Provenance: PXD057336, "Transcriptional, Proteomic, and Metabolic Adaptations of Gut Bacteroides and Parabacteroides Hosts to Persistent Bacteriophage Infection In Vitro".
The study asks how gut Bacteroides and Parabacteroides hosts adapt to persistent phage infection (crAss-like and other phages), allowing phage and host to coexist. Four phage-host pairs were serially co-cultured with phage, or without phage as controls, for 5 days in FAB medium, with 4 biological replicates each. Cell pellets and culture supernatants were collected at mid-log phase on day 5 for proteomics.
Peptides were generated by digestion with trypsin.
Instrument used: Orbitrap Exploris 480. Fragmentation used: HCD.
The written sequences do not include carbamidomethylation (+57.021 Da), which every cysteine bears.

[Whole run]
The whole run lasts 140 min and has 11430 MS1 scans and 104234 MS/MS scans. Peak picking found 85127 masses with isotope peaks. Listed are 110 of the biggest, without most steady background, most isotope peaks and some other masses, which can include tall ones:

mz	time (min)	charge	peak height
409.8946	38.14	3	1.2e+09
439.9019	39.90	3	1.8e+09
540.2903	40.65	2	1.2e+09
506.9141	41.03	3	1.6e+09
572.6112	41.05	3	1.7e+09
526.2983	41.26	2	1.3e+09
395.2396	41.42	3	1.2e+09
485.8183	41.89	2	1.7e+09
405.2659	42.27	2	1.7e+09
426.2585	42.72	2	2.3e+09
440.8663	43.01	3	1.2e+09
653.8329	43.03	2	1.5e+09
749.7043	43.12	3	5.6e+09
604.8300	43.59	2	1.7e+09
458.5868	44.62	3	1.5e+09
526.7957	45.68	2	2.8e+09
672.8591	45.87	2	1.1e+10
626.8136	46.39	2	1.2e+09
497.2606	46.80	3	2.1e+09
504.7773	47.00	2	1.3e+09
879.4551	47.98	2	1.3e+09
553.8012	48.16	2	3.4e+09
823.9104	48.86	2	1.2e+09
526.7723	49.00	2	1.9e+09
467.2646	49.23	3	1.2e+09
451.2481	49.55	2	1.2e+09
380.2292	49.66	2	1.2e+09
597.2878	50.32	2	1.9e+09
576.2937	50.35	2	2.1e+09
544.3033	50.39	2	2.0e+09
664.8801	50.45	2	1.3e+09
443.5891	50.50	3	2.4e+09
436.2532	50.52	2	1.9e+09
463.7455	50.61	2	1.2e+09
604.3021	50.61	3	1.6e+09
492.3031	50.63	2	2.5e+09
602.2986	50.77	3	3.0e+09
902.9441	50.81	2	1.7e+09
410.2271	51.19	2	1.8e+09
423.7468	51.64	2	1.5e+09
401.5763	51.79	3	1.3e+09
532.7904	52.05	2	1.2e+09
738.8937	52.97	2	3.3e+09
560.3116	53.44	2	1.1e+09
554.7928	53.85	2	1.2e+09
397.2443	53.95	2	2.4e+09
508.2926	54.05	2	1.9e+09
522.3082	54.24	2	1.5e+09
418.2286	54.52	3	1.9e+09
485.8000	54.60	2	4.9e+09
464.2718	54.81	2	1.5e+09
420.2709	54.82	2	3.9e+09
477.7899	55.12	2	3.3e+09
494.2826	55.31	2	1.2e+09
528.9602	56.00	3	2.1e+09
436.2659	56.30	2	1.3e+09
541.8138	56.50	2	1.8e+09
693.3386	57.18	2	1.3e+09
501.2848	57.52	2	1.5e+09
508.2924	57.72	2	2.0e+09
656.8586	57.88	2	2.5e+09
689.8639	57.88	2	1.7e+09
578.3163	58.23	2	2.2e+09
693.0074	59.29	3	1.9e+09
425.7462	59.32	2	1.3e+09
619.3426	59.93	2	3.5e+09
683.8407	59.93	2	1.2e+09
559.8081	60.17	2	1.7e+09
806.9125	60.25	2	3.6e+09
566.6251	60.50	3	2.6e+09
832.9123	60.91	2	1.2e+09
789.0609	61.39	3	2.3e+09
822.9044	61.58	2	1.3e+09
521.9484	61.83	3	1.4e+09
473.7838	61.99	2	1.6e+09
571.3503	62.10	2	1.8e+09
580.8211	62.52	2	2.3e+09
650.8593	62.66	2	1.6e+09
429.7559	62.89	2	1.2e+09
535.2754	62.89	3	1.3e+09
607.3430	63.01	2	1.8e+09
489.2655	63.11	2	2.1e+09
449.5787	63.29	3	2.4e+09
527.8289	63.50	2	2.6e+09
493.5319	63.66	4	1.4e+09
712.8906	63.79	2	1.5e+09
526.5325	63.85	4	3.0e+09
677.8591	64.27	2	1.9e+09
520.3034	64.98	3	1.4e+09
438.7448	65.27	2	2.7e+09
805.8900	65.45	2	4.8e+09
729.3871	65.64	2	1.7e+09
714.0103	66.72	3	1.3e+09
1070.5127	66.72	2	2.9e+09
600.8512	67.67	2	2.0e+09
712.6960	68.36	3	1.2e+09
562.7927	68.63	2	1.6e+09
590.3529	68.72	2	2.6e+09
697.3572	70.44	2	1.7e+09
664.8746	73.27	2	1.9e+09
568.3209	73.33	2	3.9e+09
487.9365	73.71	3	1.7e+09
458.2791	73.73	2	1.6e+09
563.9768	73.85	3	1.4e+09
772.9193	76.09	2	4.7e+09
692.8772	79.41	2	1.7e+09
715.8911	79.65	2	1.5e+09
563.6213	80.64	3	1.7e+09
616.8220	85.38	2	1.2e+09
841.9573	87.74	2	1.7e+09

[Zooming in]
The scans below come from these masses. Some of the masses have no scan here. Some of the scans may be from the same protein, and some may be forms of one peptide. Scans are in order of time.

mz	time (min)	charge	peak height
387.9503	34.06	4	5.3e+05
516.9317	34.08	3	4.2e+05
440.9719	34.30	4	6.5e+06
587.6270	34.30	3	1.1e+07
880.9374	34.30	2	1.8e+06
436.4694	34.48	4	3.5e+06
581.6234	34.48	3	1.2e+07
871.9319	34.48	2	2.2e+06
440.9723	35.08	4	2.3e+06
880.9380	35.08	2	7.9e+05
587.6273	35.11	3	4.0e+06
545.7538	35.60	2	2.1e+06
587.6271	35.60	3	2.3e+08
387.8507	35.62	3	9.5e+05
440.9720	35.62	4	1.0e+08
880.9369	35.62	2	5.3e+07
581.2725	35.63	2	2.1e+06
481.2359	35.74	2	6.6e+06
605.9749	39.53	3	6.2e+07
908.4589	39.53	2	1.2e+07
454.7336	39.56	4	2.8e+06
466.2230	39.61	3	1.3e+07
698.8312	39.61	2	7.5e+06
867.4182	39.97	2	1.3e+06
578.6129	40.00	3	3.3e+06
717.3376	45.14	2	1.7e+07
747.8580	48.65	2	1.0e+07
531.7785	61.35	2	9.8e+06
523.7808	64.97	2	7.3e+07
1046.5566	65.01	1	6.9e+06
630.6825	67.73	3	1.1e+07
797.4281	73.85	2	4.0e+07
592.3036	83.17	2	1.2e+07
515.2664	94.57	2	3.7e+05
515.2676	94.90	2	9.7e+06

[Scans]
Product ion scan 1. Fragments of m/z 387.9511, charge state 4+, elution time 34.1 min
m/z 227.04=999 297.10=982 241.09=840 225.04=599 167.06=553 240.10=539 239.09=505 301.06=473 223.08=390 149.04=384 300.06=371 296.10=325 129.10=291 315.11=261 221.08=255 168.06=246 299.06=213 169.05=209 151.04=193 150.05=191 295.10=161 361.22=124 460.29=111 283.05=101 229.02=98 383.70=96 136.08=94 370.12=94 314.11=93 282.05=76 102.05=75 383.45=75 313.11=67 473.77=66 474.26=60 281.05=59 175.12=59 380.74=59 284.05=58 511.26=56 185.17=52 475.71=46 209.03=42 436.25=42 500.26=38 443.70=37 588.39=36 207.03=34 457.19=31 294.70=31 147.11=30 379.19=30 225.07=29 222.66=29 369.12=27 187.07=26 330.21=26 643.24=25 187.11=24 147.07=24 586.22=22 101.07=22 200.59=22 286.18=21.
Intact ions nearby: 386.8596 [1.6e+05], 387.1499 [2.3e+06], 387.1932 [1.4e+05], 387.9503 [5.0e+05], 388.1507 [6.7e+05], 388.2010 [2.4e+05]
Peak annotations: 361.22 -> y3, 460.29 -> y4, 383.70 -> precursor-NH3 4+, 102.05 -> immonium E, 383.45 -> precursor-H2O 4+, 473.77 -> y9 2+, 175.12 -> y1, 380.74 -> y7 2+, 436.25 -> y8-H2O 2+, 588.39 -> y5, 457.19 -> b4-NH3, 294.70 -> y5 2+, 330.21 -> y6 2+, 643.24 -> b6-NH3, 586.22 -> b5-NH3, 101.07 -> a1, 200.59 -> b3-NH3 2+, 286.18 -> y5-NH3 2+
Candidates, best first:
* QCKGEGETAKVSVR (prob. 0.90)
Source protein: Ribosome-recycling factor (frr, A0A6N2VAX6, Bacteroides intestinalis)

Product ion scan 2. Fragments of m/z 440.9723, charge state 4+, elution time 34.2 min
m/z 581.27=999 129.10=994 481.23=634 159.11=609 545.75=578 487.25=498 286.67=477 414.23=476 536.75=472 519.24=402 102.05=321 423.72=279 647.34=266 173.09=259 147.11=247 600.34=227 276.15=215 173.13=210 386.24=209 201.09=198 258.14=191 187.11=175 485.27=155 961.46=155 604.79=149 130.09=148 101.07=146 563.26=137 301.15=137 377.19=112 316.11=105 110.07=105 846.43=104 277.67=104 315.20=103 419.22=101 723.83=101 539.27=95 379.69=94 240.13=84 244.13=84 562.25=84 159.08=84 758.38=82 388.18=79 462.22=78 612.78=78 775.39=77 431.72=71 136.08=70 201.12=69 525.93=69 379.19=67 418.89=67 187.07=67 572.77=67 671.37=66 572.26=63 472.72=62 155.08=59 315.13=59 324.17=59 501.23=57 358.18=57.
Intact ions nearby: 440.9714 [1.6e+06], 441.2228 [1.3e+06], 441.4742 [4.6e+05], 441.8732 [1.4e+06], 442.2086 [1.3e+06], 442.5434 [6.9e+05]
Peak annotations: 581.27 -> y11 2+, 129.10 -> y1-H2O, 481.23 -> y9 2+, 159.11 -> a2, 545.75 -> y10 2+, 487.25 -> b5, 414.23 -> internal KDGL, 536.75 -> y10-H2O 2+, 519.24 -> y5, 102.05 -> immonium E, 423.72 -> y8 2+, 647.34 -> y6, 173.09 -> internal AE-CO, 147.11 -> y1, 600.34 -> b6, 276.15 -> y2, 201.09 -> internal AE, 258.14 -> y2-H2O, 187.11 -> b2, 961.46 -> y9, 130.09 -> y1-NH3, 101.07 -> immonium Q, 301.15 -> internal KDG, 316.11 -> internal AED, 846.43 -> y8, 315.20 -> b3, 723.83 -> y14 2+, 379.69 -> y7-NH3 2+, 244.13 -> b5 2+, 159.08 -> internal DA-CO, 462.22 -> y4, 775.39 -> y7, 379.19 -> y7-H2O 2+, 187.07 -> internal DA, 572.77 -> y11-H2O 2+ 13C, 671.37 -> b7, 572.26 -> y11-H2O 2+, 315.13 -> internal DAQ, 324.17 -> y6 2+, 501.23 -> y5-H2O
Candidates, best first:
* SVKDGLAEDAQKGGEEK (prob. 0.99)
Source protein: Ribosome-recycling factor (frr, A0A6N2VAX6, Bacteroides intestinalis)

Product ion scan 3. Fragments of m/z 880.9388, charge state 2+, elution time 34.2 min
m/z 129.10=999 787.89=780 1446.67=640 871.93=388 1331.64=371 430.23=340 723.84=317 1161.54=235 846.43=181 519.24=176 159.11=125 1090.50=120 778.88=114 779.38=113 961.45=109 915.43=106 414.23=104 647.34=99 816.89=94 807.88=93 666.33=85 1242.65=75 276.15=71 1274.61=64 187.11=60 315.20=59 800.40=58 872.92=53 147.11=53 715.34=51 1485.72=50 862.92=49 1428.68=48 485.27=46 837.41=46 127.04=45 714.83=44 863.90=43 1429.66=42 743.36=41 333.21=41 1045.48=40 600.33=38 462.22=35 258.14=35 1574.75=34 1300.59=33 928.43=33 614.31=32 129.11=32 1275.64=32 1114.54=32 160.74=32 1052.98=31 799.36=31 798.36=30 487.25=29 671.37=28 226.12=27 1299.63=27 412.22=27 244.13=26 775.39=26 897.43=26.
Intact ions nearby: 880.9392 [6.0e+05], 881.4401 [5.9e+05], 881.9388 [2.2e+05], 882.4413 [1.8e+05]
Same neutral mass as scan 2, at another charge and at about the same time. Recurring here: scan 2's y2, y4, y5, y6, y7, y8, y9 and y14 2+.
Peak annotations: 129.10 -> y1-H2O, 787.89 -> y15 2+, 1446.67 -> y14, 871.93 -> precursor-H2O 2+, 1331.64 -> y13, 430.23 -> b4, 723.84 -> y14 2+, 1161.54 -> y11, 846.43 -> y8, 519.24 -> y5, 159.11 -> a2, 1090.50 -> y10, 778.88 -> y15-H2O 2+, 779.38 -> y15-NH3 2+, 961.45 -> y9, 915.43 -> b9, 414.23 -> internal KDGL, 647.34 -> y6, 807.88 -> b16 2+, 666.33 -> y13 2+, 276.15 -> y2, 1274.61 -> y12, 187.11 -> b2, 315.20 -> b3, 147.11 -> y1, 715.34 -> y14-H2O 2+ 13C, 1485.72 -> b15, 837.41 -> y16 2+, 714.83 -> y14-H2O 2+, 1429.66 -> y14-NH3, 743.36 -> b15 2+, 600.33 -> b6, 462.22 -> y4, 258.14 -> y2-H2O, 1574.75 -> y15, 1114.54 -> b11, 799.36 -> b16-NH3 2+, 487.25 -> b5, 671.37 -> b7, 412.22 -> b4-H2O, 244.13 -> internal KD, 775.39 -> y7, 897.43 -> b9-H2O
Candidates, best first:
* SVKDGLAEDAQKGGEEK (prob. 0.99)
Source protein: Ribosome-recycling factor (frr, A0A6N2VAX6, Bacteroides intestinalis)

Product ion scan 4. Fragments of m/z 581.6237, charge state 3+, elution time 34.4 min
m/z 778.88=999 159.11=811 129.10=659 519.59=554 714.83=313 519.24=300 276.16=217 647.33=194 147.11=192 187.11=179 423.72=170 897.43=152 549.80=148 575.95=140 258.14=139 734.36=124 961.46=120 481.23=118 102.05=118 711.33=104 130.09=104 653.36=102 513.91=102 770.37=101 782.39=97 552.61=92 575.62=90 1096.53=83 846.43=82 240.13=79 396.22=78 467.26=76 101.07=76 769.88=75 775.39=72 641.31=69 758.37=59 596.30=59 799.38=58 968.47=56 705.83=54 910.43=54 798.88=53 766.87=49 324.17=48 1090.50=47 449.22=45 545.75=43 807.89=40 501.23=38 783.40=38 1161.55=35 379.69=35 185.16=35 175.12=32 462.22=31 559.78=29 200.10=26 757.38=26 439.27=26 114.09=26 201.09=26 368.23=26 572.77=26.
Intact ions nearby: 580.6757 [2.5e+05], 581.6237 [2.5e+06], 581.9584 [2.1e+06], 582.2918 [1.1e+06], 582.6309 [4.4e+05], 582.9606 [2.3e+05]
Compared with scan 2, the neutral mass is about 18.01 Da lighter. Shared peaks include scan 2's y6, y6 2+, y7, y8, y8 2+, y9, y9 2+ and y10 2+. Moved by the same mass, divided by the ion's charge: that scan's b7 to 653.36, y14 2+ to 714.83.
Peak annotations: 778.88 -> y15 2+, 159.11 -> a2, 129.10 -> y1-H2O, 519.59 -> y15 3+, 714.83 -> y14 2+, 519.24 -> y5, 276.16 -> y2, 647.33 -> y6, 147.11 -> y1, 187.11 -> b2, 423.72 -> y8 2+, 897.43 -> b9, 575.95 -> precursor-NH3 3+, 258.14 -> y2-H2O, 734.36 -> b15 2+, 961.46 -> y9, 481.23 -> y9 2+, 102.05 -> immonium E, 130.09 -> y1-NH3, 653.36 -> b7, 770.37 -> y15-NH3 2+, 552.61 -> y16 3+, 575.62 -> precursor-H2O 3+, 1096.53 -> b11, 846.43 -> y8, 396.22 -> internal KD(-18.01)GL, 101.07 -> immonium Q, 769.88 -> y15-H2O 2+, 775.39 -> y7, 758.37 -> y7-NH3, 799.38 -> b16 2+ 13C, 968.47 -> b10, 705.83 -> y14-H2O 2+, 798.88 -> b16 2+, 324.17 -> y6 2+, 1090.50 -> y10, 449.22 -> b9 2+, 545.75 -> y10 2+, 501.23 -> y5-H2O, 1161.55 -> y11, 379.69 -> y7-NH3 2+, 462.22 -> y4, 200.10 -> internal AQ, 757.38 -> y7-H2O, 201.09 -> internal AE
Candidates, best first:
* SVKD(-18.01)GLAEDAQKGGEEK (prob. 0.85)
Source protein: Ribosome-recycling factor (frr, A0A6N2VAX6, Bacteroides intestinalis)

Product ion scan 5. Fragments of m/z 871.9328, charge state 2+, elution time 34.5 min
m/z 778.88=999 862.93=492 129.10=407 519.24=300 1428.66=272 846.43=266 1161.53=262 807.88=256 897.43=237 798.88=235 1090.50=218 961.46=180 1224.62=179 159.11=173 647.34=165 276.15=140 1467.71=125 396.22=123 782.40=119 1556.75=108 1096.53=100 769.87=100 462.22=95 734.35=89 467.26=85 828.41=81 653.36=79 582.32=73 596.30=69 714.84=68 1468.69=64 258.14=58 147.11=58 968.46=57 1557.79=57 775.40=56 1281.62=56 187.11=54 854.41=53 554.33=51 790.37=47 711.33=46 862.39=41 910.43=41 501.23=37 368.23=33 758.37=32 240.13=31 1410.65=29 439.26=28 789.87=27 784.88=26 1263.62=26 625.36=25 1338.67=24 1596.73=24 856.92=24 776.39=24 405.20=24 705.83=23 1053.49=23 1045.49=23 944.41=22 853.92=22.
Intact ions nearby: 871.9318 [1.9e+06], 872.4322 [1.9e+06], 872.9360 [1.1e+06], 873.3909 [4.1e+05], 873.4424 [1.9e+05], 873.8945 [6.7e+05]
The same neutral mass as scan 4, in a different charge state and at about the same time. The peaks in common include scan 4's y6, y7, y8, y9, y10, y11, y14 2+ and y15 2+.
Peak annotations: 778.88 -> y15 2+, 862.93 -> precursor-H2O 2+, 129.10 -> y1-H2O, 519.24 -> y5, 1428.66 -> y14, 846.43 -> y8, 1161.53 -> y11, 897.43 -> b9, 798.88 -> b16 2+, 1090.50 -> y10, 961.46 -> y9, 1224.62 -> b12, 159.11 -> a2, 647.34 -> y6, 276.15 -> y2, 1467.71 -> b15, 396.22 -> internal KD(-18.01)GL, 782.40 -> b8, 1556.75 -> y15, 1096.53 -> b11, 769.87 -> y15-H2O 2+, 462.22 -> y4, 734.35 -> b15 2+, 828.41 -> y16 2+, 653.36 -> b7, 582.32 -> b6, 714.84 -> y14 2+, 258.14 -> y2-H2O, 147.11 -> y1, 968.46 -> b10, 775.40 -> y7, 187.11 -> b2, 554.33 -> a6, 790.37 -> b16-NH3 2+, 501.23 -> y5-H2O, 758.37 -> y7-NH3, 1410.65 -> y14-H2O, 789.87 -> b16-H2O 2+, 1263.62 -> b13-H2O, 625.36 -> a7, 1338.67 -> b14, 405.20 -> y3, 705.83 -> y14-H2O 2+
Candidates, best first:
* SVKD(-18.01)GLAEDAQKGGEEK (prob. 0.85)
Source protein: Ribosome-recycling factor (frr, A0A6N2VAX6, Bacteroides intestinalis)

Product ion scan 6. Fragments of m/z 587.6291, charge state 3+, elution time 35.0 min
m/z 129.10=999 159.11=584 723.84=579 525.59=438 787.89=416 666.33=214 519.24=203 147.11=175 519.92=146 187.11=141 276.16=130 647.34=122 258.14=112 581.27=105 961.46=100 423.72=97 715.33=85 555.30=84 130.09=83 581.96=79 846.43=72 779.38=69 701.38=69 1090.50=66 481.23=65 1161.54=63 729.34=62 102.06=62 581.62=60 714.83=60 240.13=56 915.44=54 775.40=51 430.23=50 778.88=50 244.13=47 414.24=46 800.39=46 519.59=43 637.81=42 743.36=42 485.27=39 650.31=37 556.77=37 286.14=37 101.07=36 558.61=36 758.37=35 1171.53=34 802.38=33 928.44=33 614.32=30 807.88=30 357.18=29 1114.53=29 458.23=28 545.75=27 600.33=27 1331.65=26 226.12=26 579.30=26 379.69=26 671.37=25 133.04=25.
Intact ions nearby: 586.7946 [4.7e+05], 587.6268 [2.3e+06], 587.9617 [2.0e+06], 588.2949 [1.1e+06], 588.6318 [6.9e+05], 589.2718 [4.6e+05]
The same neutral mass as scan 3, in a different charge state. Shared peaks include that scan's y8, y9, y10, y11, y13, y13 2+, y14 2+ and y15 2+.
Peak annotations: 129.10 -> y1-H2O, 159.11 -> a2, 723.84 -> y14 2+, 525.59 -> y15 3+, 787.89 -> y15 2+, 666.33 -> y13 2+, 519.24 -> y5, 147.11 -> y1, 187.11 -> b2, 276.16 -> y2, 647.34 -> y6, 258.14 -> y2-H2O, 581.27 -> y11 2+, 961.46 -> y9, 423.72 -> y8 2+, 715.33 -> y14-NH3 2+, 130.09 -> y1-NH3, 581.96 -> precursor-NH3 3+, 846.43 -> y8, 779.38 -> y15-NH3 2+, 1090.50 -> y10, 481.23 -> y9 2+, 1161.54 -> y11, 102.06 -> immonium E, 581.62 -> precursor-H2O 3+, 714.83 -> y14-H2O 2+, 915.44 -> b9, 775.40 -> y7, 430.23 -> b4, 778.88 -> y15-H2O 2+, 244.13 -> b5 2+, 414.24 -> internal KDGL, 637.81 -> y12 2+, 743.36 -> b15 2+, 286.14 -> internal DGL, 101.07 -> immonium Q, 558.61 -> y16 3+, 758.37 -> y7-NH3, 807.88 -> b16 2+, 357.18 -> internal DGLA, 1114.53 -> b11, 458.23 -> b9 2+, 545.75 -> y10 2+, 600.33 -> b6, 1331.65 -> y13, 379.69 -> y7-NH3 2+, 671.37 -> b7
Candidates, best first:
* SVKDGLAEDAQKGGEEK (prob. 0.99)
Source protein: Ribosome-recycling factor (frr, A0A6N2VAX6, Bacteroides intestinalis)

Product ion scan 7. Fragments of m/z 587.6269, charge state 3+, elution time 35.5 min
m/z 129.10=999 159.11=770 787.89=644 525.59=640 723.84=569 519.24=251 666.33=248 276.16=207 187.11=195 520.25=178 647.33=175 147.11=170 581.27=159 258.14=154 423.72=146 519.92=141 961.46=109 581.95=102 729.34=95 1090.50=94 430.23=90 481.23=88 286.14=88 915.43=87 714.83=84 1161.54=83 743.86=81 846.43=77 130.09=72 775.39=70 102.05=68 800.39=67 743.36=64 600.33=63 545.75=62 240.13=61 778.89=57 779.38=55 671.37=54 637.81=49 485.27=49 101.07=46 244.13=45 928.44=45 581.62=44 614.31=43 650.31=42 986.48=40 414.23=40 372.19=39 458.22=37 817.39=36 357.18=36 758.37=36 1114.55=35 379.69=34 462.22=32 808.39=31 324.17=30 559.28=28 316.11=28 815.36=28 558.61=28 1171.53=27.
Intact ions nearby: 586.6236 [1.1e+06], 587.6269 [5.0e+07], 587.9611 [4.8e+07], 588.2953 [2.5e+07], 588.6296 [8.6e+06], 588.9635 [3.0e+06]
Same neutral mass as scan 2, at another charge. The peaks in common include that scan's y7, y8, y8 2+, y9, y9 2+, y10 2+, y11 2+ and y14 2+.
Peak annotations: 129.10 -> y1-H2O, 159.11 -> a2, 787.89 -> y15 2+, 525.59 -> y15 3+, 723.84 -> y14 2+, 519.24 -> y5, 666.33 -> y13 2+, 276.16 -> y2, 187.11 -> b2, 647.33 -> y6, 147.11 -> y1, 581.27 -> y11 2+, 258.14 -> y2-H2O, 423.72 -> y8 2+, 961.46 -> y9, 581.95 -> precursor-NH3 3+, 1090.50 -> y10, 430.23 -> b4, 481.23 -> y9 2+, 286.14 -> internal DGL, 915.43 -> b9, 714.83 -> y14-H2O 2+, 1161.54 -> y11, 743.86 -> b15 2+ 13C, 846.43 -> y8, 130.09 -> y1-NH3, 775.39 -> y7, 102.05 -> immonium E, 743.36 -> b15 2+, 600.33 -> b6, 545.75 -> y10 2+, 778.89 -> y15-H2O 2+, 779.38 -> y15-NH3 2+, 671.37 -> b7, 637.81 -> y12 2+, 101.07 -> immonium Q, 244.13 -> b5 2+, 581.62 -> precursor-H2O 3+, 986.48 -> b10, 414.23 -> internal KDGL, 372.19 -> internal KGGE, 458.22 -> b9 2+, 357.18 -> internal DGLA, 758.37 -> y7-NH3, 379.69 -> y7-NH3 2+, 462.22 -> y4, 324.17 -> y6 2+, 316.11 -> internal AED, 558.61 -> y16 3+
Candidates, best first:
* SVKDGLAEDAQKGGEEK (prob. 0.99)
Source protein: Ribosome-recycling factor (frr, A0A6N2VAX6, Bacteroides intestinalis)

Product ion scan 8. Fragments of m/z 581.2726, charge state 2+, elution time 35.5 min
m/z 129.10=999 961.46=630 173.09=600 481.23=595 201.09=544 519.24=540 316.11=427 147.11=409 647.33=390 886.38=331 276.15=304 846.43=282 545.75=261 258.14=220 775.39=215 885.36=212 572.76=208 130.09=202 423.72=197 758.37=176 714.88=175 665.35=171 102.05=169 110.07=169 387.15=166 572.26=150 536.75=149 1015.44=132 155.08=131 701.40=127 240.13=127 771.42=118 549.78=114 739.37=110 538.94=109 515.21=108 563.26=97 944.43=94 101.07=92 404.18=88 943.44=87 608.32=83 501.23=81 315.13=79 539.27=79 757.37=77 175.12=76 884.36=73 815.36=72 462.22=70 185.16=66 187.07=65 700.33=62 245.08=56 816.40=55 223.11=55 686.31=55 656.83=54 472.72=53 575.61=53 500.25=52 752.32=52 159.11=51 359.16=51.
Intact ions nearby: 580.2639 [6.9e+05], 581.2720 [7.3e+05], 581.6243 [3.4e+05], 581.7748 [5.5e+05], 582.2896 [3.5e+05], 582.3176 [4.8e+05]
Relative to scan 7, this peptide measures about 599.33 Da lighter. The two peak together, so the shorter may have broken off the longer in the ion source. The peaks in common include that scan's y5, y6, y7, y8, y8 2+, y9, y9 2+ and y10 2+. Moved by the same mass: that scan's b10 to 387.15 (b4 here).
Peak annotations: 129.10 -> y1-H2O, 961.46 -> y9, 173.09 -> a2, 481.23 -> y9 2+, 201.09 -> b2, 519.24 -> y5, 316.11 -> b3, 147.11 -> y1, 647.33 -> y6, 886.38 -> b9, 276.15 -> y2, 846.43 -> y8, 545.75 -> y10 2+, 258.14 -> y2-H2O, 775.39 -> y7, 572.76 -> precursor-NH3 2+, 130.09 -> y1-NH3, 423.72 -> y8 2+, 758.37 -> y7-NH3, 102.05 -> immonium E, 387.15 -> b4, 572.26 -> precursor-H2O 2+, 536.75 -> y10-H2O 2+, 1015.44 -> b10, 515.21 -> b5, 944.43 -> y9-NH3, 101.07 -> immonium Q, 943.44 -> y9-H2O, 501.23 -> y5-H2O, 315.13 -> internal DAQ, 462.22 -> y4, 187.07 -> internal DA, 700.33 -> b7, 245.08 -> internal ED, 472.72 -> y9-NH3 2+, 359.16 -> a4
Candidates, best first:
* AEDAQKGGEEK (prob. 0.99)
Source protein: Ribosome-recycling factor (frr, A0A6N2VAX6, Bacteroides intestinalis)

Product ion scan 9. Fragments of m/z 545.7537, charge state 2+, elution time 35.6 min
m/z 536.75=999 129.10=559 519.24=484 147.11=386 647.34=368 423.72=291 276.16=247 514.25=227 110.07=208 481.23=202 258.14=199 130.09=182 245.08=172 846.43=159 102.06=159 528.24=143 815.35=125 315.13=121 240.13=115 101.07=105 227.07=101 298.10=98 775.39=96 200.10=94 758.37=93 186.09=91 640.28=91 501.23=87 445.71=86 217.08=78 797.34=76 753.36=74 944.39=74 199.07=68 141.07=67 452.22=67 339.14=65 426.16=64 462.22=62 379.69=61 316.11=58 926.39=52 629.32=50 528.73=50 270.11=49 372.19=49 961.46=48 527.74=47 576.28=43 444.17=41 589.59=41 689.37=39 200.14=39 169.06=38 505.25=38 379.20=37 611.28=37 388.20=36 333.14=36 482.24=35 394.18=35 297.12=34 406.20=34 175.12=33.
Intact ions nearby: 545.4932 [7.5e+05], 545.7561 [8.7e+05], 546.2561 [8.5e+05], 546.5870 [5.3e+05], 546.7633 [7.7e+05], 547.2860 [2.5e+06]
Against scan 8, the neutral mass is about 71.04 Da lighter. The two peak together, so the shorter may have broken off the longer in the ion source. Recurring here: that scan's y4, y5, y6, y7, y8, y8 2+, y9 and y9 2+. Shifted by that mass: that scan's b3 to 245.08 (b2 here), b4 to 316.11 (b3 here), b5 to 444.17 (b4 here), b9 to 815.35 (b8 here), b10 to 944.39 (b9 here).
Peak annotations: 536.75 -> precursor-H2O 2+, 129.10 -> y1-H2O, 519.24 -> y5, 147.11 -> y1, 647.34 -> y6, 423.72 -> y8 2+, 276.16 -> y2, 481.23 -> y9 2+, 258.14 -> y2-H2O, 130.09 -> y1-NH3, 245.08 -> b2, 846.43 -> y8, 102.06 -> a1, 815.35 -> b8, 315.13 -> internal DAQ, 101.07 -> immonium Q, 227.07 -> b2-H2O, 298.10 -> b3-H2O, 775.39 -> y7, 200.10 -> internal AQ, 758.37 -> y7-NH3, 501.23 -> y5-H2O, 217.08 -> a2, 797.34 -> b8-H2O, 944.39 -> b9, 426.16 -> b4-H2O, 462.22 -> y4, 379.69 -> y7-NH3 2+, 316.11 -> b3, 926.39 -> b9-H2O, 372.19 -> internal KGGE, 961.46 -> y9, 444.17 -> b4, 379.20 -> y7-H2O 2+, 611.28 -> b6-H2O, 388.20 -> y7 2+
Candidates, best first:
* EDAQKGGEEK (prob. 0.99)
Source protein: Ribosome-recycling factor (frr, A0A6N2VAX6, Bacteroides intestinalis)

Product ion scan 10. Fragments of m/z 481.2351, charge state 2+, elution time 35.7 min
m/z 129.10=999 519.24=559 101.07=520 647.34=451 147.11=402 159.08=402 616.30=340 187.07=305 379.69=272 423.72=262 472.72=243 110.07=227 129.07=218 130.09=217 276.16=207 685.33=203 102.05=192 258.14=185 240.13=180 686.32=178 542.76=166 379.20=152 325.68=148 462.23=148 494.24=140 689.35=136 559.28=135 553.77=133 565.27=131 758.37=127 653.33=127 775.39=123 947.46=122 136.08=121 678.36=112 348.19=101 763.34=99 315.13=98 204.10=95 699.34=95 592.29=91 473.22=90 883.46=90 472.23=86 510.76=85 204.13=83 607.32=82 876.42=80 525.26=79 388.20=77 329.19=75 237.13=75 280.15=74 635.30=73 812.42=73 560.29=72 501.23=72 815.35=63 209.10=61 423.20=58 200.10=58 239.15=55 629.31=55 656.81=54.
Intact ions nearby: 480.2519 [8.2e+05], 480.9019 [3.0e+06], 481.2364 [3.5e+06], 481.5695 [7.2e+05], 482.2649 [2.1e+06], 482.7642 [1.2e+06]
Relative to scan 9, the neutral mass is about 129.04 Da lighter. Shared peaks include scan 9's y1, y2, y5, y6, y7, y7 2+ and y8 2+. Moved by the same mass: that scan's b3 to 187.07 (b2 here), b4 to 315.13 (b3 here), b8 to 686.32 (b7 here), b9 to 815.35 (b8 here).
Peak annotations: 129.10 -> y1-H2O, 519.24 -> y5, 101.07 -> immonium Q, 647.34 -> y6, 147.11 -> y1, 159.08 -> a2, 187.07 -> b2, 379.69 -> y7-NH3 2+, 423.72 -> y8 2+, 472.72 -> precursor-NH3 2+, 130.09 -> y1-NH3, 276.16 -> y2, 102.05 -> immonium E, 258.14 -> y2-H2O, 686.32 -> b7, 379.20 -> y7-H2O 2+, 758.37 -> y7-NH3, 775.39 -> y7, 315.13 -> b3, 472.23 -> precursor-H2O 2+, 388.20 -> y7 2+, 501.23 -> y5-H2O, 815.35 -> b8, 200.10 -> internal AQ
Candidates, best first:
* DAQKGGEEK (prob. 0.99)
Source protein: Ribosome-recycling factor (frr, A0A6N2VAX6, Bacteroides intestinalis)

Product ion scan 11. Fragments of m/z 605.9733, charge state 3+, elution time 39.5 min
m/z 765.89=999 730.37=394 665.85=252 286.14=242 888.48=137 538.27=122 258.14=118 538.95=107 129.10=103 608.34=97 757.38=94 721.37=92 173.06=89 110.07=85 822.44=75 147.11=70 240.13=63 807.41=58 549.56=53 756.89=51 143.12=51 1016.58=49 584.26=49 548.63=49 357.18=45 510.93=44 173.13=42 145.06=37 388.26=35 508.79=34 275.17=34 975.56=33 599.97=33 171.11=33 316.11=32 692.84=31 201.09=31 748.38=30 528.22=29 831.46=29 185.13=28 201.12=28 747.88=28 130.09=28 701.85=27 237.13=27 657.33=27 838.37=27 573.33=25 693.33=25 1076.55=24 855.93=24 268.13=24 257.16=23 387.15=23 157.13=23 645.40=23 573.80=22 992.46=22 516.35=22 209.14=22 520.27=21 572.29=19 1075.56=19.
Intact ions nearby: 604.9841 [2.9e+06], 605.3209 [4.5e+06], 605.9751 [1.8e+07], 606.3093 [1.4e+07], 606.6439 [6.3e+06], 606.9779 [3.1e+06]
Peak annotations: 765.89 -> y14 2+, 730.37 -> y13 2+, 665.85 -> y12 2+, 286.14 -> b3, 888.48 -> y8, 258.14 -> a3, 129.10 -> y1-H2O, 608.34 -> y11 2+, 757.38 -> y14-NH3 2+, 721.37 -> y13-H2O 2+, 173.06 -> b2, 822.44 -> y15 2+, 147.11 -> y1, 756.89 -> y14-H2O 2+, 143.12 -> internal GL-CO, 1016.58 -> y9, 548.63 -> y15 3+, 357.18 -> b4, 510.93 -> y14 3+, 145.06 -> a2, 388.26 -> y3, 508.79 -> y9 2+, 275.17 -> y2, 599.97 -> precursor-H2O 3+, 171.11 -> internal GL, 316.11 -> internal AED, 201.09 -> internal AE, 831.46 -> y7, 185.13 -> internal LA, 130.09 -> y1-NH3, 657.33 -> y12-NH3 2+, 268.13 -> b3-H2O, 257.16 -> y2-H2O, 387.15 -> internal AEDA, 157.13 -> internal LA-CO, 516.35 -> y4
Candidates, best first:
* DGLAEDAQKGGEEKLQK (prob. 0.99)
Source protein: Ribosome-recycling factor (frr, A0A6N2VAX6, Bacteroides intestinalis)

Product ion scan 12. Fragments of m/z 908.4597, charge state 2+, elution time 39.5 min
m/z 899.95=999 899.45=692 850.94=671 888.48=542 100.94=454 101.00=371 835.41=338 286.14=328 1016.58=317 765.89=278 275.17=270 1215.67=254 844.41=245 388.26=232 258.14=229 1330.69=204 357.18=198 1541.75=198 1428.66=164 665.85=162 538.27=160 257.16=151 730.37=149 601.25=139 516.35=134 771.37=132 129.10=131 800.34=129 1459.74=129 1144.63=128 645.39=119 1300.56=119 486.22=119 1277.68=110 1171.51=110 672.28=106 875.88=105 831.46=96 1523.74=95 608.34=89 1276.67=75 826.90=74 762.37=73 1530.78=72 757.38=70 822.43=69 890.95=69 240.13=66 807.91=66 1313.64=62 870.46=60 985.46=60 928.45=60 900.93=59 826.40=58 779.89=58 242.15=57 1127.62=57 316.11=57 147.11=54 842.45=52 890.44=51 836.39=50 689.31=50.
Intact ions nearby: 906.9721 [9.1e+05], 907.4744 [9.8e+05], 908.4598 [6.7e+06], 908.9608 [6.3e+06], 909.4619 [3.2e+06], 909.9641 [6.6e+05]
Same neutral mass as scan 11, in a different charge state and at about the same time. Recurring here: scan 11's y7, y8, y9, y11 2+, y12 2+, y13 2+, y14 2+ and y15 2+.
Peak annotations: 899.95 -> precursor-NH3 2+, 899.45 -> precursor-H2O 2+, 850.94 -> y16 2+, 888.48 -> y8, 835.41 -> b16 2+, 286.14 -> b3, 1016.58 -> y9, 765.89 -> y14 2+, 275.17 -> y2, 1215.67 -> y11, 388.26 -> y3, 258.14 -> a3, 1330.69 -> y12, 357.18 -> b4, 1541.75 -> b15, 1428.66 -> b14, 665.85 -> y12 2+, 257.16 -> y2-H2O, 730.37 -> y13 2+, 601.25 -> b6, 516.35 -> y4, 771.37 -> b15 2+, 129.10 -> y1-H2O, 800.34 -> b8, 1459.74 -> y13, 1144.63 -> y10, 645.39 -> y5, 1300.56 -> b13, 486.22 -> b5, 1171.51 -> b12, 672.28 -> b7, 831.46 -> y7, 1523.74 -> b15-H2O, 608.34 -> y11 2+, 826.90 -> b16-NH3 2+, 762.37 -> b15-H2O 2+, 1530.78 -> y14, 757.38 -> y14-NH3 2+, 822.43 -> y15 2+, 985.46 -> b10, 928.45 -> b9, 826.40 -> b16-H2O 2+, 242.15 -> internal LQ, 316.11 -> internal AED, 147.11 -> y1
Candidates, best first:
* DGLAEDAQKGGEEKLQK (prob. 0.99)
Source protein: Ribosome-recycling factor (frr, A0A6N2VAX6, Bacteroides intestinalis)

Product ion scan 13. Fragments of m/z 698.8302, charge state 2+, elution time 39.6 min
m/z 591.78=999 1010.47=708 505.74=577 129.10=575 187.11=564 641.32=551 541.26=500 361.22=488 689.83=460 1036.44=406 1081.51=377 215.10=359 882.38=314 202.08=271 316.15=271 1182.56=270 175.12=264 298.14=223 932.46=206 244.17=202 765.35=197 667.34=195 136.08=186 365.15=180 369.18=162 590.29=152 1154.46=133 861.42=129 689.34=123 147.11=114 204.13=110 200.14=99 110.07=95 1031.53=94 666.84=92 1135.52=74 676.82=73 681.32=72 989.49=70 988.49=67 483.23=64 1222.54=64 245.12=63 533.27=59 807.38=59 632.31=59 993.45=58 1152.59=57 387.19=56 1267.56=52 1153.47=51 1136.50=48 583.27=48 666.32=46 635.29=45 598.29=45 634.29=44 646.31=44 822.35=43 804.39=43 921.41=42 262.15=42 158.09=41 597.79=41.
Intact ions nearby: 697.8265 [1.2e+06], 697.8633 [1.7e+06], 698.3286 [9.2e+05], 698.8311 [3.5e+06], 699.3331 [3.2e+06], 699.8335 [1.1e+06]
Peak annotations: 129.10 -> y1-H2O, 187.11 -> y2-NH3, 689.83 -> precursor-NH3 2+, 202.08 -> b2, 932.46 -> y9, 667.34 -> y6, 136.08 -> immonium Y, 365.15 -> b3, 861.42 -> y8, 147.11 -> y1, 204.13 -> y2, 110.07 -> immonium H, 1031.53 -> y10, 598.29 -> y11 2+ 13C, 646.31 -> y12-NH3 2+, 597.79 -> y11 2+
Candidates, best first:
* SNYVAGHNFTTGK via the M+1 peak (prob. 0.90)
Source protein: SusD family protein (BILFYP9_02632, A0A6N2VH70, Bacteroides intestinalis)

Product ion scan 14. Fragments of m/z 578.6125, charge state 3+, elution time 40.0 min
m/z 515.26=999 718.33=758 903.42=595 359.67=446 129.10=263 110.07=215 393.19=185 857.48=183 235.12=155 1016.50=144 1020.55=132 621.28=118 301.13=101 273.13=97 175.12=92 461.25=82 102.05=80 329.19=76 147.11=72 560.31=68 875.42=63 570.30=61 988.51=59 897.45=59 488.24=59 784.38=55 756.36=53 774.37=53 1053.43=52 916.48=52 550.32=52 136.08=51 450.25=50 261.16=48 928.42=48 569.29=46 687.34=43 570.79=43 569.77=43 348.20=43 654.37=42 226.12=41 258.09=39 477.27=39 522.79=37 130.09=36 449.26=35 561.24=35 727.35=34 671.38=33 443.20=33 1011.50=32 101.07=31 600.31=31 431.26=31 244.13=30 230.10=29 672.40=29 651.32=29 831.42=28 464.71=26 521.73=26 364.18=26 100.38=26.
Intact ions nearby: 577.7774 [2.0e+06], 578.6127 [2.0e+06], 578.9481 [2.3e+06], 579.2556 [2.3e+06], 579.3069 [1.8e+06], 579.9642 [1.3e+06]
Peak annotations: 718.33 -> y7, 903.42 -> b9, 359.67 -> y7 2+, 1016.50 -> b10, 621.28 -> y6, 175.12 -> y1, 461.25 -> y5, 102.05 -> immonium E, 875.42 -> a9, 988.51 -> a10, 756.36 -> b8-H2O, 774.37 -> b8, 687.34 -> b7, 443.20 -> b9-H2O 2+, 600.31 -> b6, 831.42 -> y8
Candidates, best first:
* SGREVASSEIPCSGAAR (prob. 0.99)
Source protein: SusD family protein (BILFYP9_02632, A0A6N2VH70, Bacteroides intestinalis)
Probable second peptide in the scan: HYGQLQGLNK, charge 2, m/z 579.31; its peaks: 147.11 -> y1, 261.16 -> y2, 301.13 -> b2, 431.26 -> y4, 784.38 -> b7, 857.48 -> y8, 897.45 -> b8, 1011.50 -> b9, 1020.55 -> y9

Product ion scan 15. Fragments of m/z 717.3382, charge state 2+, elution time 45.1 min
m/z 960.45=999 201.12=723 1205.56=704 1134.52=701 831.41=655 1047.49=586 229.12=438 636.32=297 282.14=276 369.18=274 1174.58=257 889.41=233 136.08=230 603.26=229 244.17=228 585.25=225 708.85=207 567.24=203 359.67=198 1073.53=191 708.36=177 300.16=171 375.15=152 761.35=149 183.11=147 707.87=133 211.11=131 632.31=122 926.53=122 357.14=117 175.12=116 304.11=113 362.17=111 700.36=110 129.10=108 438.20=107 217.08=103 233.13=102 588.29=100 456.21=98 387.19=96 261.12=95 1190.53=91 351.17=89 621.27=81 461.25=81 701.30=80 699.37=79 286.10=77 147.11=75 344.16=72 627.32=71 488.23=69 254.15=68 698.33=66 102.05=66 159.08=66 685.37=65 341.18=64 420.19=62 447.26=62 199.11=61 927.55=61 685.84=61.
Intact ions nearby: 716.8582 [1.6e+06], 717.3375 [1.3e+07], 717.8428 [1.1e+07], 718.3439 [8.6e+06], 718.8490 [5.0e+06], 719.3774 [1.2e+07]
Compared with scan 14, this peptide measures about 300.15 Da lighter. The peaks in common include that scan's y1, y5, y6, y7 2+ and y8. Moved by the same mass: scan 14's b6 to 300.16 (b3 here), b7 to 387.19 (b4 here), b9 to 603.26 (b6 here).
Peak annotations: 960.45 -> y9, 201.12 -> a2, 1205.56 -> y12, 1134.52 -> y11, 831.41 -> y8, 1047.49 -> y10, 229.12 -> b2, 282.14 -> b3-H2O, 369.18 -> b4-H2O, 603.26 -> b6, 585.25 -> b6-H2O, 359.67 -> y7 2+, 300.16 -> b3, 375.15 -> internal ASSE, 211.11 -> b2-H2O, 175.12 -> y1, 304.11 -> internal SSE, 217.08 -> internal SE, 456.21 -> b5-H2O, 387.19 -> b4, 621.27 -> y6, 461.25 -> y5, 701.30 -> y7-NH3, 286.10 -> internal SSE-H2O, 698.33 -> b7-H2O, 102.05 -> a1, 159.08 -> internal AS
Candidates, best first:
* EVASSEIPCSGAAR (prob. 0.99)
Source protein: SusD family protein (BILFYP9_02632, A0A6N2VH70, Bacteroides intestinalis)
Probable second peptide in the scan: YPTIAQENGTQGR, charge 2, m/z 717.85; its peaks: 261.12 -> b2, 362.17 -> b3, 632.31 -> y6, 761.35 -> y7, 889.41 -> y8, 1073.53 -> y10, 1174.58 -> y11

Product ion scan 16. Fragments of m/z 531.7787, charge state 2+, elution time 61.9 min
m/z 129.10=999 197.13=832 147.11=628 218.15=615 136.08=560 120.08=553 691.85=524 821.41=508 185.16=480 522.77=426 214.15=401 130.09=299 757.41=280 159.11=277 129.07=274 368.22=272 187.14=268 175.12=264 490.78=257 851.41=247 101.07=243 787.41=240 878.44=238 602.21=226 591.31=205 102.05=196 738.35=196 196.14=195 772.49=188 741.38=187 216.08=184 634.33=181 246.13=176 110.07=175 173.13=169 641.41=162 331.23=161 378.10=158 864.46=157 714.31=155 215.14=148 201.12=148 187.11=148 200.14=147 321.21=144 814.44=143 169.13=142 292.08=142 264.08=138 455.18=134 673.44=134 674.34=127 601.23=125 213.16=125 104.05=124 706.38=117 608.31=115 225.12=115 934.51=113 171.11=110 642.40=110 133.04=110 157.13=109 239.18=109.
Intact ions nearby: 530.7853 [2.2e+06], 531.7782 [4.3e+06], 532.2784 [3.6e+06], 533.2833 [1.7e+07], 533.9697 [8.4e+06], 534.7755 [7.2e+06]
Peak annotations: 129.10 -> y1-H2O, 147.11 -> y1, 218.15 -> y2, 821.41 -> y7, 522.77 -> precursor-H2O 2+, 214.15 -> a2, 130.09 -> y1-NH3, 757.41 -> y7-CH4SO, 101.07 -> a1, 602.21 -> b5-NH3, 331.23 -> y3, 378.10 -> internal DDM(+15.99), 714.31 -> b6-H2O, 201.12 -> y2-NH3, 200.14 -> y2-H2O, 455.18 -> b4-NH3, 601.23 -> b5-H2O, 104.05 -> immonium M, 706.38 -> y6, 225.12 -> b2-NH3, 934.51 -> y8
Candidates, best first:
* QIDDM(+15.99)LIAK (prob. 0.99)
Source protein: Ribosome-recycling factor (frr, A0A6N2VAX6, Bacteroides intestinalis)

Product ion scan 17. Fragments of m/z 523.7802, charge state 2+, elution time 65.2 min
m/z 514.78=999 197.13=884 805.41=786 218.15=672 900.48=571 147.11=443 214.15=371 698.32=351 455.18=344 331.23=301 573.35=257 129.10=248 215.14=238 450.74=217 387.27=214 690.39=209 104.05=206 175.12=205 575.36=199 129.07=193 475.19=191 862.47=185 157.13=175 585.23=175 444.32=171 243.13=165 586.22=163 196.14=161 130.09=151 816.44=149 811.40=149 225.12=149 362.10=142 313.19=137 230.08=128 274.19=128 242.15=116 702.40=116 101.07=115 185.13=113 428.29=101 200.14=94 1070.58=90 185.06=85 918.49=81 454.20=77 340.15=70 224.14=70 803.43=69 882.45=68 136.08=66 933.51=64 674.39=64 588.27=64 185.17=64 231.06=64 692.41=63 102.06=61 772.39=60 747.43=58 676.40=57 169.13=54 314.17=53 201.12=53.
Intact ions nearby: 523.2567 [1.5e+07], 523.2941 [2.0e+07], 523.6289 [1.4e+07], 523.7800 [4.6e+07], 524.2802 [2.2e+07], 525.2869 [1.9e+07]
Against scan 16, the neutral mass is about 16.00 Da lighter. Recurring here: that scan's y1, y2 and y3. Shifted by that mass: that scan's y6 to 690.39, y7 to 805.41, y8 to 918.49.
Peak annotations: 514.78 -> precursor-H2O 2+, 805.41 -> y7, 218.15 -> y2, 900.48 -> y8-H2O, 147.11 -> y1, 214.15 -> a2, 698.32 -> b6-H2O, 455.18 -> b4-NH3, 331.23 -> y3, 129.10 -> y1-H2O, 450.74 -> y8-H2O 2+, 690.39 -> y6, 104.05 -> immonium M, 575.36 -> y5, 475.19 -> internal IDDM, 585.23 -> b5-H2O, 444.32 -> y4, 586.22 -> b5-NH3, 130.09 -> y1-NH3, 811.40 -> b7-H2O, 225.12 -> b2-NH3, 362.10 -> internal DDM, 242.15 -> b2, 101.07 -> a1, 200.14 -> y2-H2O, 918.49 -> y8, 454.20 -> b4-H2O, 340.15 -> b3-NH3, 224.14 -> b2-H2O, 231.06 -> internal DD, 201.12 -> y2-NH3
Candidates, best first:
* QIDDMLIAK (prob. 0.99)
Source protein: Ribosome-recycling factor (frr, A0A6N2VAX6, Bacteroides intestinalis)
Probable second peptide in the scan: LADAFTPLAK, charge 2, m/z 523.80; its peaks: 185.13 -> b2, 428.29 -> y4, 676.40 -> y6, 862.47 -> y8, 933.51 -> y9

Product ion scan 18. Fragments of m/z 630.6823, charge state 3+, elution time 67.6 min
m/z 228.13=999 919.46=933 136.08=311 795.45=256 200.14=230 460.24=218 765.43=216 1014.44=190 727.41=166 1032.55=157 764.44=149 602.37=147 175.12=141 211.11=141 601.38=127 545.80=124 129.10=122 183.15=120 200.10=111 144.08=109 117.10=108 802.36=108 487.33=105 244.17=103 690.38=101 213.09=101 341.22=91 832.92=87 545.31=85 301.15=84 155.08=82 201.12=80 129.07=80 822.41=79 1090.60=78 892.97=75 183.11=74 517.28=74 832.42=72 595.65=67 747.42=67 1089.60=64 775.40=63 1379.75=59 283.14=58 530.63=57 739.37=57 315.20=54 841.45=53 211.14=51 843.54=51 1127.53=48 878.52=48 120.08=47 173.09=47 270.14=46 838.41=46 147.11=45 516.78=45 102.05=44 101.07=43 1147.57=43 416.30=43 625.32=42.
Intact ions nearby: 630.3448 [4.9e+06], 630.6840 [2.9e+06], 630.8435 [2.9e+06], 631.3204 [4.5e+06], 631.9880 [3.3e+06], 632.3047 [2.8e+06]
Peak annotations: 136.08 -> immonium Y, 795.45 -> y15 2+, 129.10 -> y1-H2O, 200.10 -> b3, 244.17 -> y2, 690.38 -> y13 2+, 301.15 -> b4, 129.07 -> b2, 1379.75 -> y13, 283.14 -> b4-H2O, 315.20 -> y3, 843.54 -> y8, 147.11 -> y1, 101.07 -> a2
Candidates, best first:
* AGATPISTANYSSLLKAPK (prob. 0.90)
Source protein: SusD family protein (BILFYP9_02632, A0A6N2VH70, Bacteroides intestinalis)
Probable second peptide in the scan: VQIPGYQDALR, charge 2, m/z 630.34; its peaks: 175.12 -> y1, 228.13 -> b2, 341.22 -> b3, 822.41 -> y7, 919.46 -> y8, 1032.55 -> y9

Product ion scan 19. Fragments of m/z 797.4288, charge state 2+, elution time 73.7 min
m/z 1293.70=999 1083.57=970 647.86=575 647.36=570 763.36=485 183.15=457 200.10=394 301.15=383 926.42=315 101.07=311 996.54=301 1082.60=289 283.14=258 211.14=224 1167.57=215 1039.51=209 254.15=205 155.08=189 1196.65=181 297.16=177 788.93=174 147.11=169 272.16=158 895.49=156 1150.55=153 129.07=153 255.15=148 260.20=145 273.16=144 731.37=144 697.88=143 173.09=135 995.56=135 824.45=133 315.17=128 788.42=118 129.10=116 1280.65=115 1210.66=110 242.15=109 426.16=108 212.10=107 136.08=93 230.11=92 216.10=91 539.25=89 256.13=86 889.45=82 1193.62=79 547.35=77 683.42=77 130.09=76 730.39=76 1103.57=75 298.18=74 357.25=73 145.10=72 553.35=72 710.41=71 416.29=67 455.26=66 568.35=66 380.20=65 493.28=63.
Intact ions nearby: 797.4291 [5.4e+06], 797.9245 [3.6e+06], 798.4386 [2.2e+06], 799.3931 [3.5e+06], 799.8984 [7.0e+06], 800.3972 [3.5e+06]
Against scan 18, the neutral mass is about 296.18 Da lighter. Shared peaks include scan 18's b2, b3, b4 and y1. Moved by the same mass, divided by the ion's charge: that scan's y8 to 547.35 (y5 here), y13 to 1083.57 (y10 here), y15 2+ to 647.36 (y12 2+ here).
Peak annotations: 1293.70 -> y12, 1083.57 -> y10, 647.86 -> y12 2+ 13C, 647.36 -> y12 2+, 183.15 -> internal PI-CO, 200.10 -> b3, 301.15 -> b4, 101.07 -> a2, 996.54 -> y9, 283.14 -> b4-H2O, 211.14 -> internal PI, 155.08 -> internal AT-H2O, 1196.65 -> y11, 788.93 -> precursor-H2O 2+ 13C, 147.11 -> y1, 895.49 -> y8, 129.07 -> b2, 260.20 -> y2, 273.16 -> a4, 697.88 -> y13 2+, 173.09 -> internal AT, 824.45 -> y7, 788.42 -> precursor-H2O 2+, 129.10 -> y1-H2O, 212.10 -> internal GAT-H2O, 136.08 -> immonium Y, 230.11 -> internal GAT, 547.35 -> y5, 130.09 -> y1-NH3, 298.18 -> internal PIS, 145.10 -> internal AT-CO, 710.41 -> y6, 380.20 -> b5-H2O, 493.28 -> b6-H2O
Candidates, best first:
* AGATPISTANYSSLLK (prob. 0.99)
Source protein: SusD family protein (BILFYP9_02632, A0A6N2VH70, Bacteroides intestinalis)
Probable second peptide in the scan: VSQIQLYPNEFEK, charge 2, m/z 797.91; its peaks: 315.17 -> b3, 763.36 -> y6, 926.42 -> y7, 1039.51 -> y8, 1167.57 -> y9, 1280.65 -> y10

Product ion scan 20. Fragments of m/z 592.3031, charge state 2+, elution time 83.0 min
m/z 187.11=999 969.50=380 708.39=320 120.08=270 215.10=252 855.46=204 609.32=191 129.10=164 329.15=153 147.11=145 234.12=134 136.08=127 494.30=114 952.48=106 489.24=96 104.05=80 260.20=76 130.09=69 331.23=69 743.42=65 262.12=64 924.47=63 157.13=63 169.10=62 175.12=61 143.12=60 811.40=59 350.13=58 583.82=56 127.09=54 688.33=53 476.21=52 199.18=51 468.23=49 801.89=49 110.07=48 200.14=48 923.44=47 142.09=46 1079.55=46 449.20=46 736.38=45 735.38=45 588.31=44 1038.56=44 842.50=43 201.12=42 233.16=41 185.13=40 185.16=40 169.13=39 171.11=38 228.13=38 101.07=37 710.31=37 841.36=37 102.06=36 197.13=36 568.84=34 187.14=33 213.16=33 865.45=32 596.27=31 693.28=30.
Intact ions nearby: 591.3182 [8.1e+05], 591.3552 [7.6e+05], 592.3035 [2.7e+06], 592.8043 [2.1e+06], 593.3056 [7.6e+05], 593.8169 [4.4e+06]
Peak annotations: 187.11 -> a2, 969.50 -> y8, 708.39 -> y6, 120.08 -> immonium F, 215.10 -> b2, 855.46 -> y7, 609.32 -> y5, 129.10 -> y1-H2O, 329.15 -> b3, 147.11 -> y1, 234.12 -> internal NF-CO, 136.08 -> immonium Y, 494.30 -> y4, 952.48 -> y8-NH3, 260.20 -> y2, 130.09 -> y1-NH3, 331.23 -> y3, 262.12 -> internal NF, 157.13 -> internal AI-CO, 350.13 -> internal DYA, 476.21 -> b4, 449.20 -> internal VDYA, 185.13 -> internal AI
Candidates, best first:
* DVNFVDYAIK (prob. 0.99)
Source protein: SusD family protein (BILFYP9_02632, A0A6N2VH70, Bacteroides intestinalis)

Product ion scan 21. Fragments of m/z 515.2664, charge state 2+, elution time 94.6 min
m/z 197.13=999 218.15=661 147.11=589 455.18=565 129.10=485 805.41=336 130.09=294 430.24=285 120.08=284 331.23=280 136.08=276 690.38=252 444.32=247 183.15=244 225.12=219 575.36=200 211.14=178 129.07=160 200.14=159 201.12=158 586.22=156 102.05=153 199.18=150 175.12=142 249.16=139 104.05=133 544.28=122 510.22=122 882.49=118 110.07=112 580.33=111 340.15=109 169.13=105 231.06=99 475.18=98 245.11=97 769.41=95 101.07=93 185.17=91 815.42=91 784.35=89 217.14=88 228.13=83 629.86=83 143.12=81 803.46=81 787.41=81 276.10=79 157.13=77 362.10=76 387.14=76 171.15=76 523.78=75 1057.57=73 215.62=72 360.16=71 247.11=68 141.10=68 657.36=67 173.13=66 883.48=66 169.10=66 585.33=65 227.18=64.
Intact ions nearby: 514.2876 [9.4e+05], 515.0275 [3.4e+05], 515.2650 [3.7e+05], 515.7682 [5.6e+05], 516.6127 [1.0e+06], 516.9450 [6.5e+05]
Against scan 17, this peptide measures about 17.03 Da lighter. Shared peaks include that scan's y1, y2, y3, y4, y5, y6 and y7. Moved by the same mass: scan 17's b2 to 225.12.
Peak annotations: 197.13 -> a2, 218.15 -> y2, 147.11 -> y1, 455.18 -> b4, 129.10 -> y1-H2O, 805.41 -> y7, 130.09 -> y1-NH3, 331.23 -> y3, 690.38 -> y6, 444.32 -> y4, 225.12 -> b2, 575.36 -> y5, 200.14 -> y2-H2O, 201.12 -> y2-NH3, 586.22 -> b5, 199.18 -> internal LI-CO, 104.05 -> immonium M, 340.15 -> b3, 231.06 -> internal DD, 101.07 -> immonium Q, 362.10 -> internal DDM, 360.16 -> internal DML, 227.18 -> internal LI
Candidates, best first:
* (-17.03)-QIDDMLIAK (prob. 0.99)
Source protein: Ribosome-recycling factor (frr, A0A6N2VAX6, Bacteroides intestinalis)

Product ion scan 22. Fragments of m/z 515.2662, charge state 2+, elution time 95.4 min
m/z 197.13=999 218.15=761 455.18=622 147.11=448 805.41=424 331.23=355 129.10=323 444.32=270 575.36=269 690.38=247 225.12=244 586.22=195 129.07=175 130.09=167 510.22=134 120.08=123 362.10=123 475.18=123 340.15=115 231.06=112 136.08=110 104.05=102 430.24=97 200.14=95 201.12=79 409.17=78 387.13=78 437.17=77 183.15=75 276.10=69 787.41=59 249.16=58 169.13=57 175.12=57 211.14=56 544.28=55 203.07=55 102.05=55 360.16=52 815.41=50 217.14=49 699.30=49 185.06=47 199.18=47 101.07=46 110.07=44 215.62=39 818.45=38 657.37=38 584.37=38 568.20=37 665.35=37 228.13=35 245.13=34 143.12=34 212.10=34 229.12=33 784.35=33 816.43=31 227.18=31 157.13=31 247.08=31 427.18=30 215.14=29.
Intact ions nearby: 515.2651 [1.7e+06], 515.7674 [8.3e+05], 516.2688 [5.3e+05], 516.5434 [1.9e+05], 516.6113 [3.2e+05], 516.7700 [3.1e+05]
The same precursor as scan 21. Recurring here: that scan's b5, y1, y2, y3, y4, y5, y6 and y7.
Peak annotations: 197.13 -> a2, 218.15 -> y2, 455.18 -> b4, 147.11 -> y1, 805.41 -> y7, 331.23 -> y3, 129.10 -> y1-H2O, 444.32 -> y4, 575.36 -> y5, 690.38 -> y6, 225.12 -> b2, 586.22 -> b5, 130.09 -> y1-NH3, 362.10 -> internal DDM, 475.18 -> internal IDDM, 340.15 -> b3, 231.06 -> internal DD, 104.05 -> immonium M, 200.14 -> y2-H2O, 201.12 -> y2-NH3, 437.17 -> b4-H2O, 787.41 -> y7-H2O, 203.07 -> internal DD-CO, 360.16 -> internal DML, 217.14 -> internal ML-CO, 699.30 -> b6, 199.18 -> internal LI-CO, 101.07 -> immonium Q, 568.20 -> b5-H2O, 245.13 -> internal ML, 229.12 -> internal ID, 227.18 -> internal LI, 247.08 -> internal DM, 427.18 -> a4
Candidates, best first:
* (-17.03)-QIDDMLIAK (prob. 0.99)
Source protein: Ribosome-recycling factor (frr, A0A6N2VAX6, Bacteroides intestinalis)

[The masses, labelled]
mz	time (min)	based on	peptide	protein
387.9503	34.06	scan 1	QCKGEGETAKVSVR	frr
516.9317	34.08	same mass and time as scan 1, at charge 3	QCKGEGETAKVSVR	frr
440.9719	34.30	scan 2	SVKDGLAEDAQKGGEEK	frr
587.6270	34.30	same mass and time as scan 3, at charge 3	SVKDGLAEDAQKGGEEK	frr
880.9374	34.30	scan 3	SVKDGLAEDAQKGGEEK	frr
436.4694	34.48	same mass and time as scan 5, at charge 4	SVKD(-18.01)GLAEDAQKGGEEK	frr
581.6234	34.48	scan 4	SVKD(-18.01)GLAEDAQKGGEEK	frr
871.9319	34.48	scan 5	SVKD(-18.01)GLAEDAQKGGEEK	frr
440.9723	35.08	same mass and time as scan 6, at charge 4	SVKDGLAEDAQKGGEEK	frr
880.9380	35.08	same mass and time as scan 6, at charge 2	SVKDGLAEDAQKGGEEK	frr
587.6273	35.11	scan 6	SVKDGLAEDAQKGGEEK	frr
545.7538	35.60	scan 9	EDAQKGGEEK	frr
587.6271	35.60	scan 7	SVKDGLAEDAQKGGEEK	frr
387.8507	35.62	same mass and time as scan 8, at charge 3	AEDAQKGGEEK	frr
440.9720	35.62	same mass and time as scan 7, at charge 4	SVKDGLAEDAQKGGEEK	frr
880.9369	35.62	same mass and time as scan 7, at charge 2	SVKDGLAEDAQKGGEEK	frr
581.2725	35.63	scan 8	AEDAQKGGEEK	frr
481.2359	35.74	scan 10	DAQKGGEEK	frr
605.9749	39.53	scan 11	DGLAEDAQKGGEEKLQK	frr
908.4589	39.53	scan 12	DGLAEDAQKGGEEKLQK	frr
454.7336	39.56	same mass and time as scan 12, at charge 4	DGLAEDAQKGGEEKLQK	frr
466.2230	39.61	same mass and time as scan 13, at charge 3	SNYVAGHNFTTGK via the M+1 peak	SusD family protein (A0A6N2VH70)
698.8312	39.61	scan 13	SNYVAGHNFTTGK via the M+1 peak	SusD family protein (A0A6N2VH70)
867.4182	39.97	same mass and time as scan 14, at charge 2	SGREVASSEIPCSGAAR	SusD family protein (A0A6N2VH70)
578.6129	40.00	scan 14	SGREVASSEIPCSGAAR	SusD family protein (A0A6N2VH70)
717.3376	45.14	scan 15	EVASSEIPCSGAAR	SusD family protein (A0A6N2VH70)
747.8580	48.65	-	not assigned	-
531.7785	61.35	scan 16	QIDDM(+15.99)LIAK	frr
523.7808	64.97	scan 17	QIDDMLIAK	frr
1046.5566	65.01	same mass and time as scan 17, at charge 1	QIDDMLIAK	frr
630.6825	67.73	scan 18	AGATPISTANYSSLLKAPK	SusD family protein (A0A6N2VH70)
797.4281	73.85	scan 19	AGATPISTANYSSLLK	SusD family protein (A0A6N2VH70)
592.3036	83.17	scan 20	DVNFVDYAIK	SusD family protein (A0A6N2VH70)
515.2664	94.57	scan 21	(-17.03)-QIDDMLIAK	frr
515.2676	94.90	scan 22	(-17.03)-QIDDMLIAK	frr

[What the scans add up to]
- Scans 1, 2, 3, 4, 5, 6, 7, 8, 9, 10, 11, 12, 16, 17, 21 and 22: 7 peptides of Ribosome-recycling factor (frr, A0A6N2VAX6, Bacteroides intestinalis). These scans cover residues 118-131, 144-163 and 171-179 of its 186 residues.
- Scans 13, 14, 15, 18, 19 and 20: 6 peptides of SusD family protein (BILFYP9_02632, A0A6N2VH70, Bacteroides intestinalis). These scans cover residues 197-213, 358-367, 450-468 and 550-562 of its 588 residues.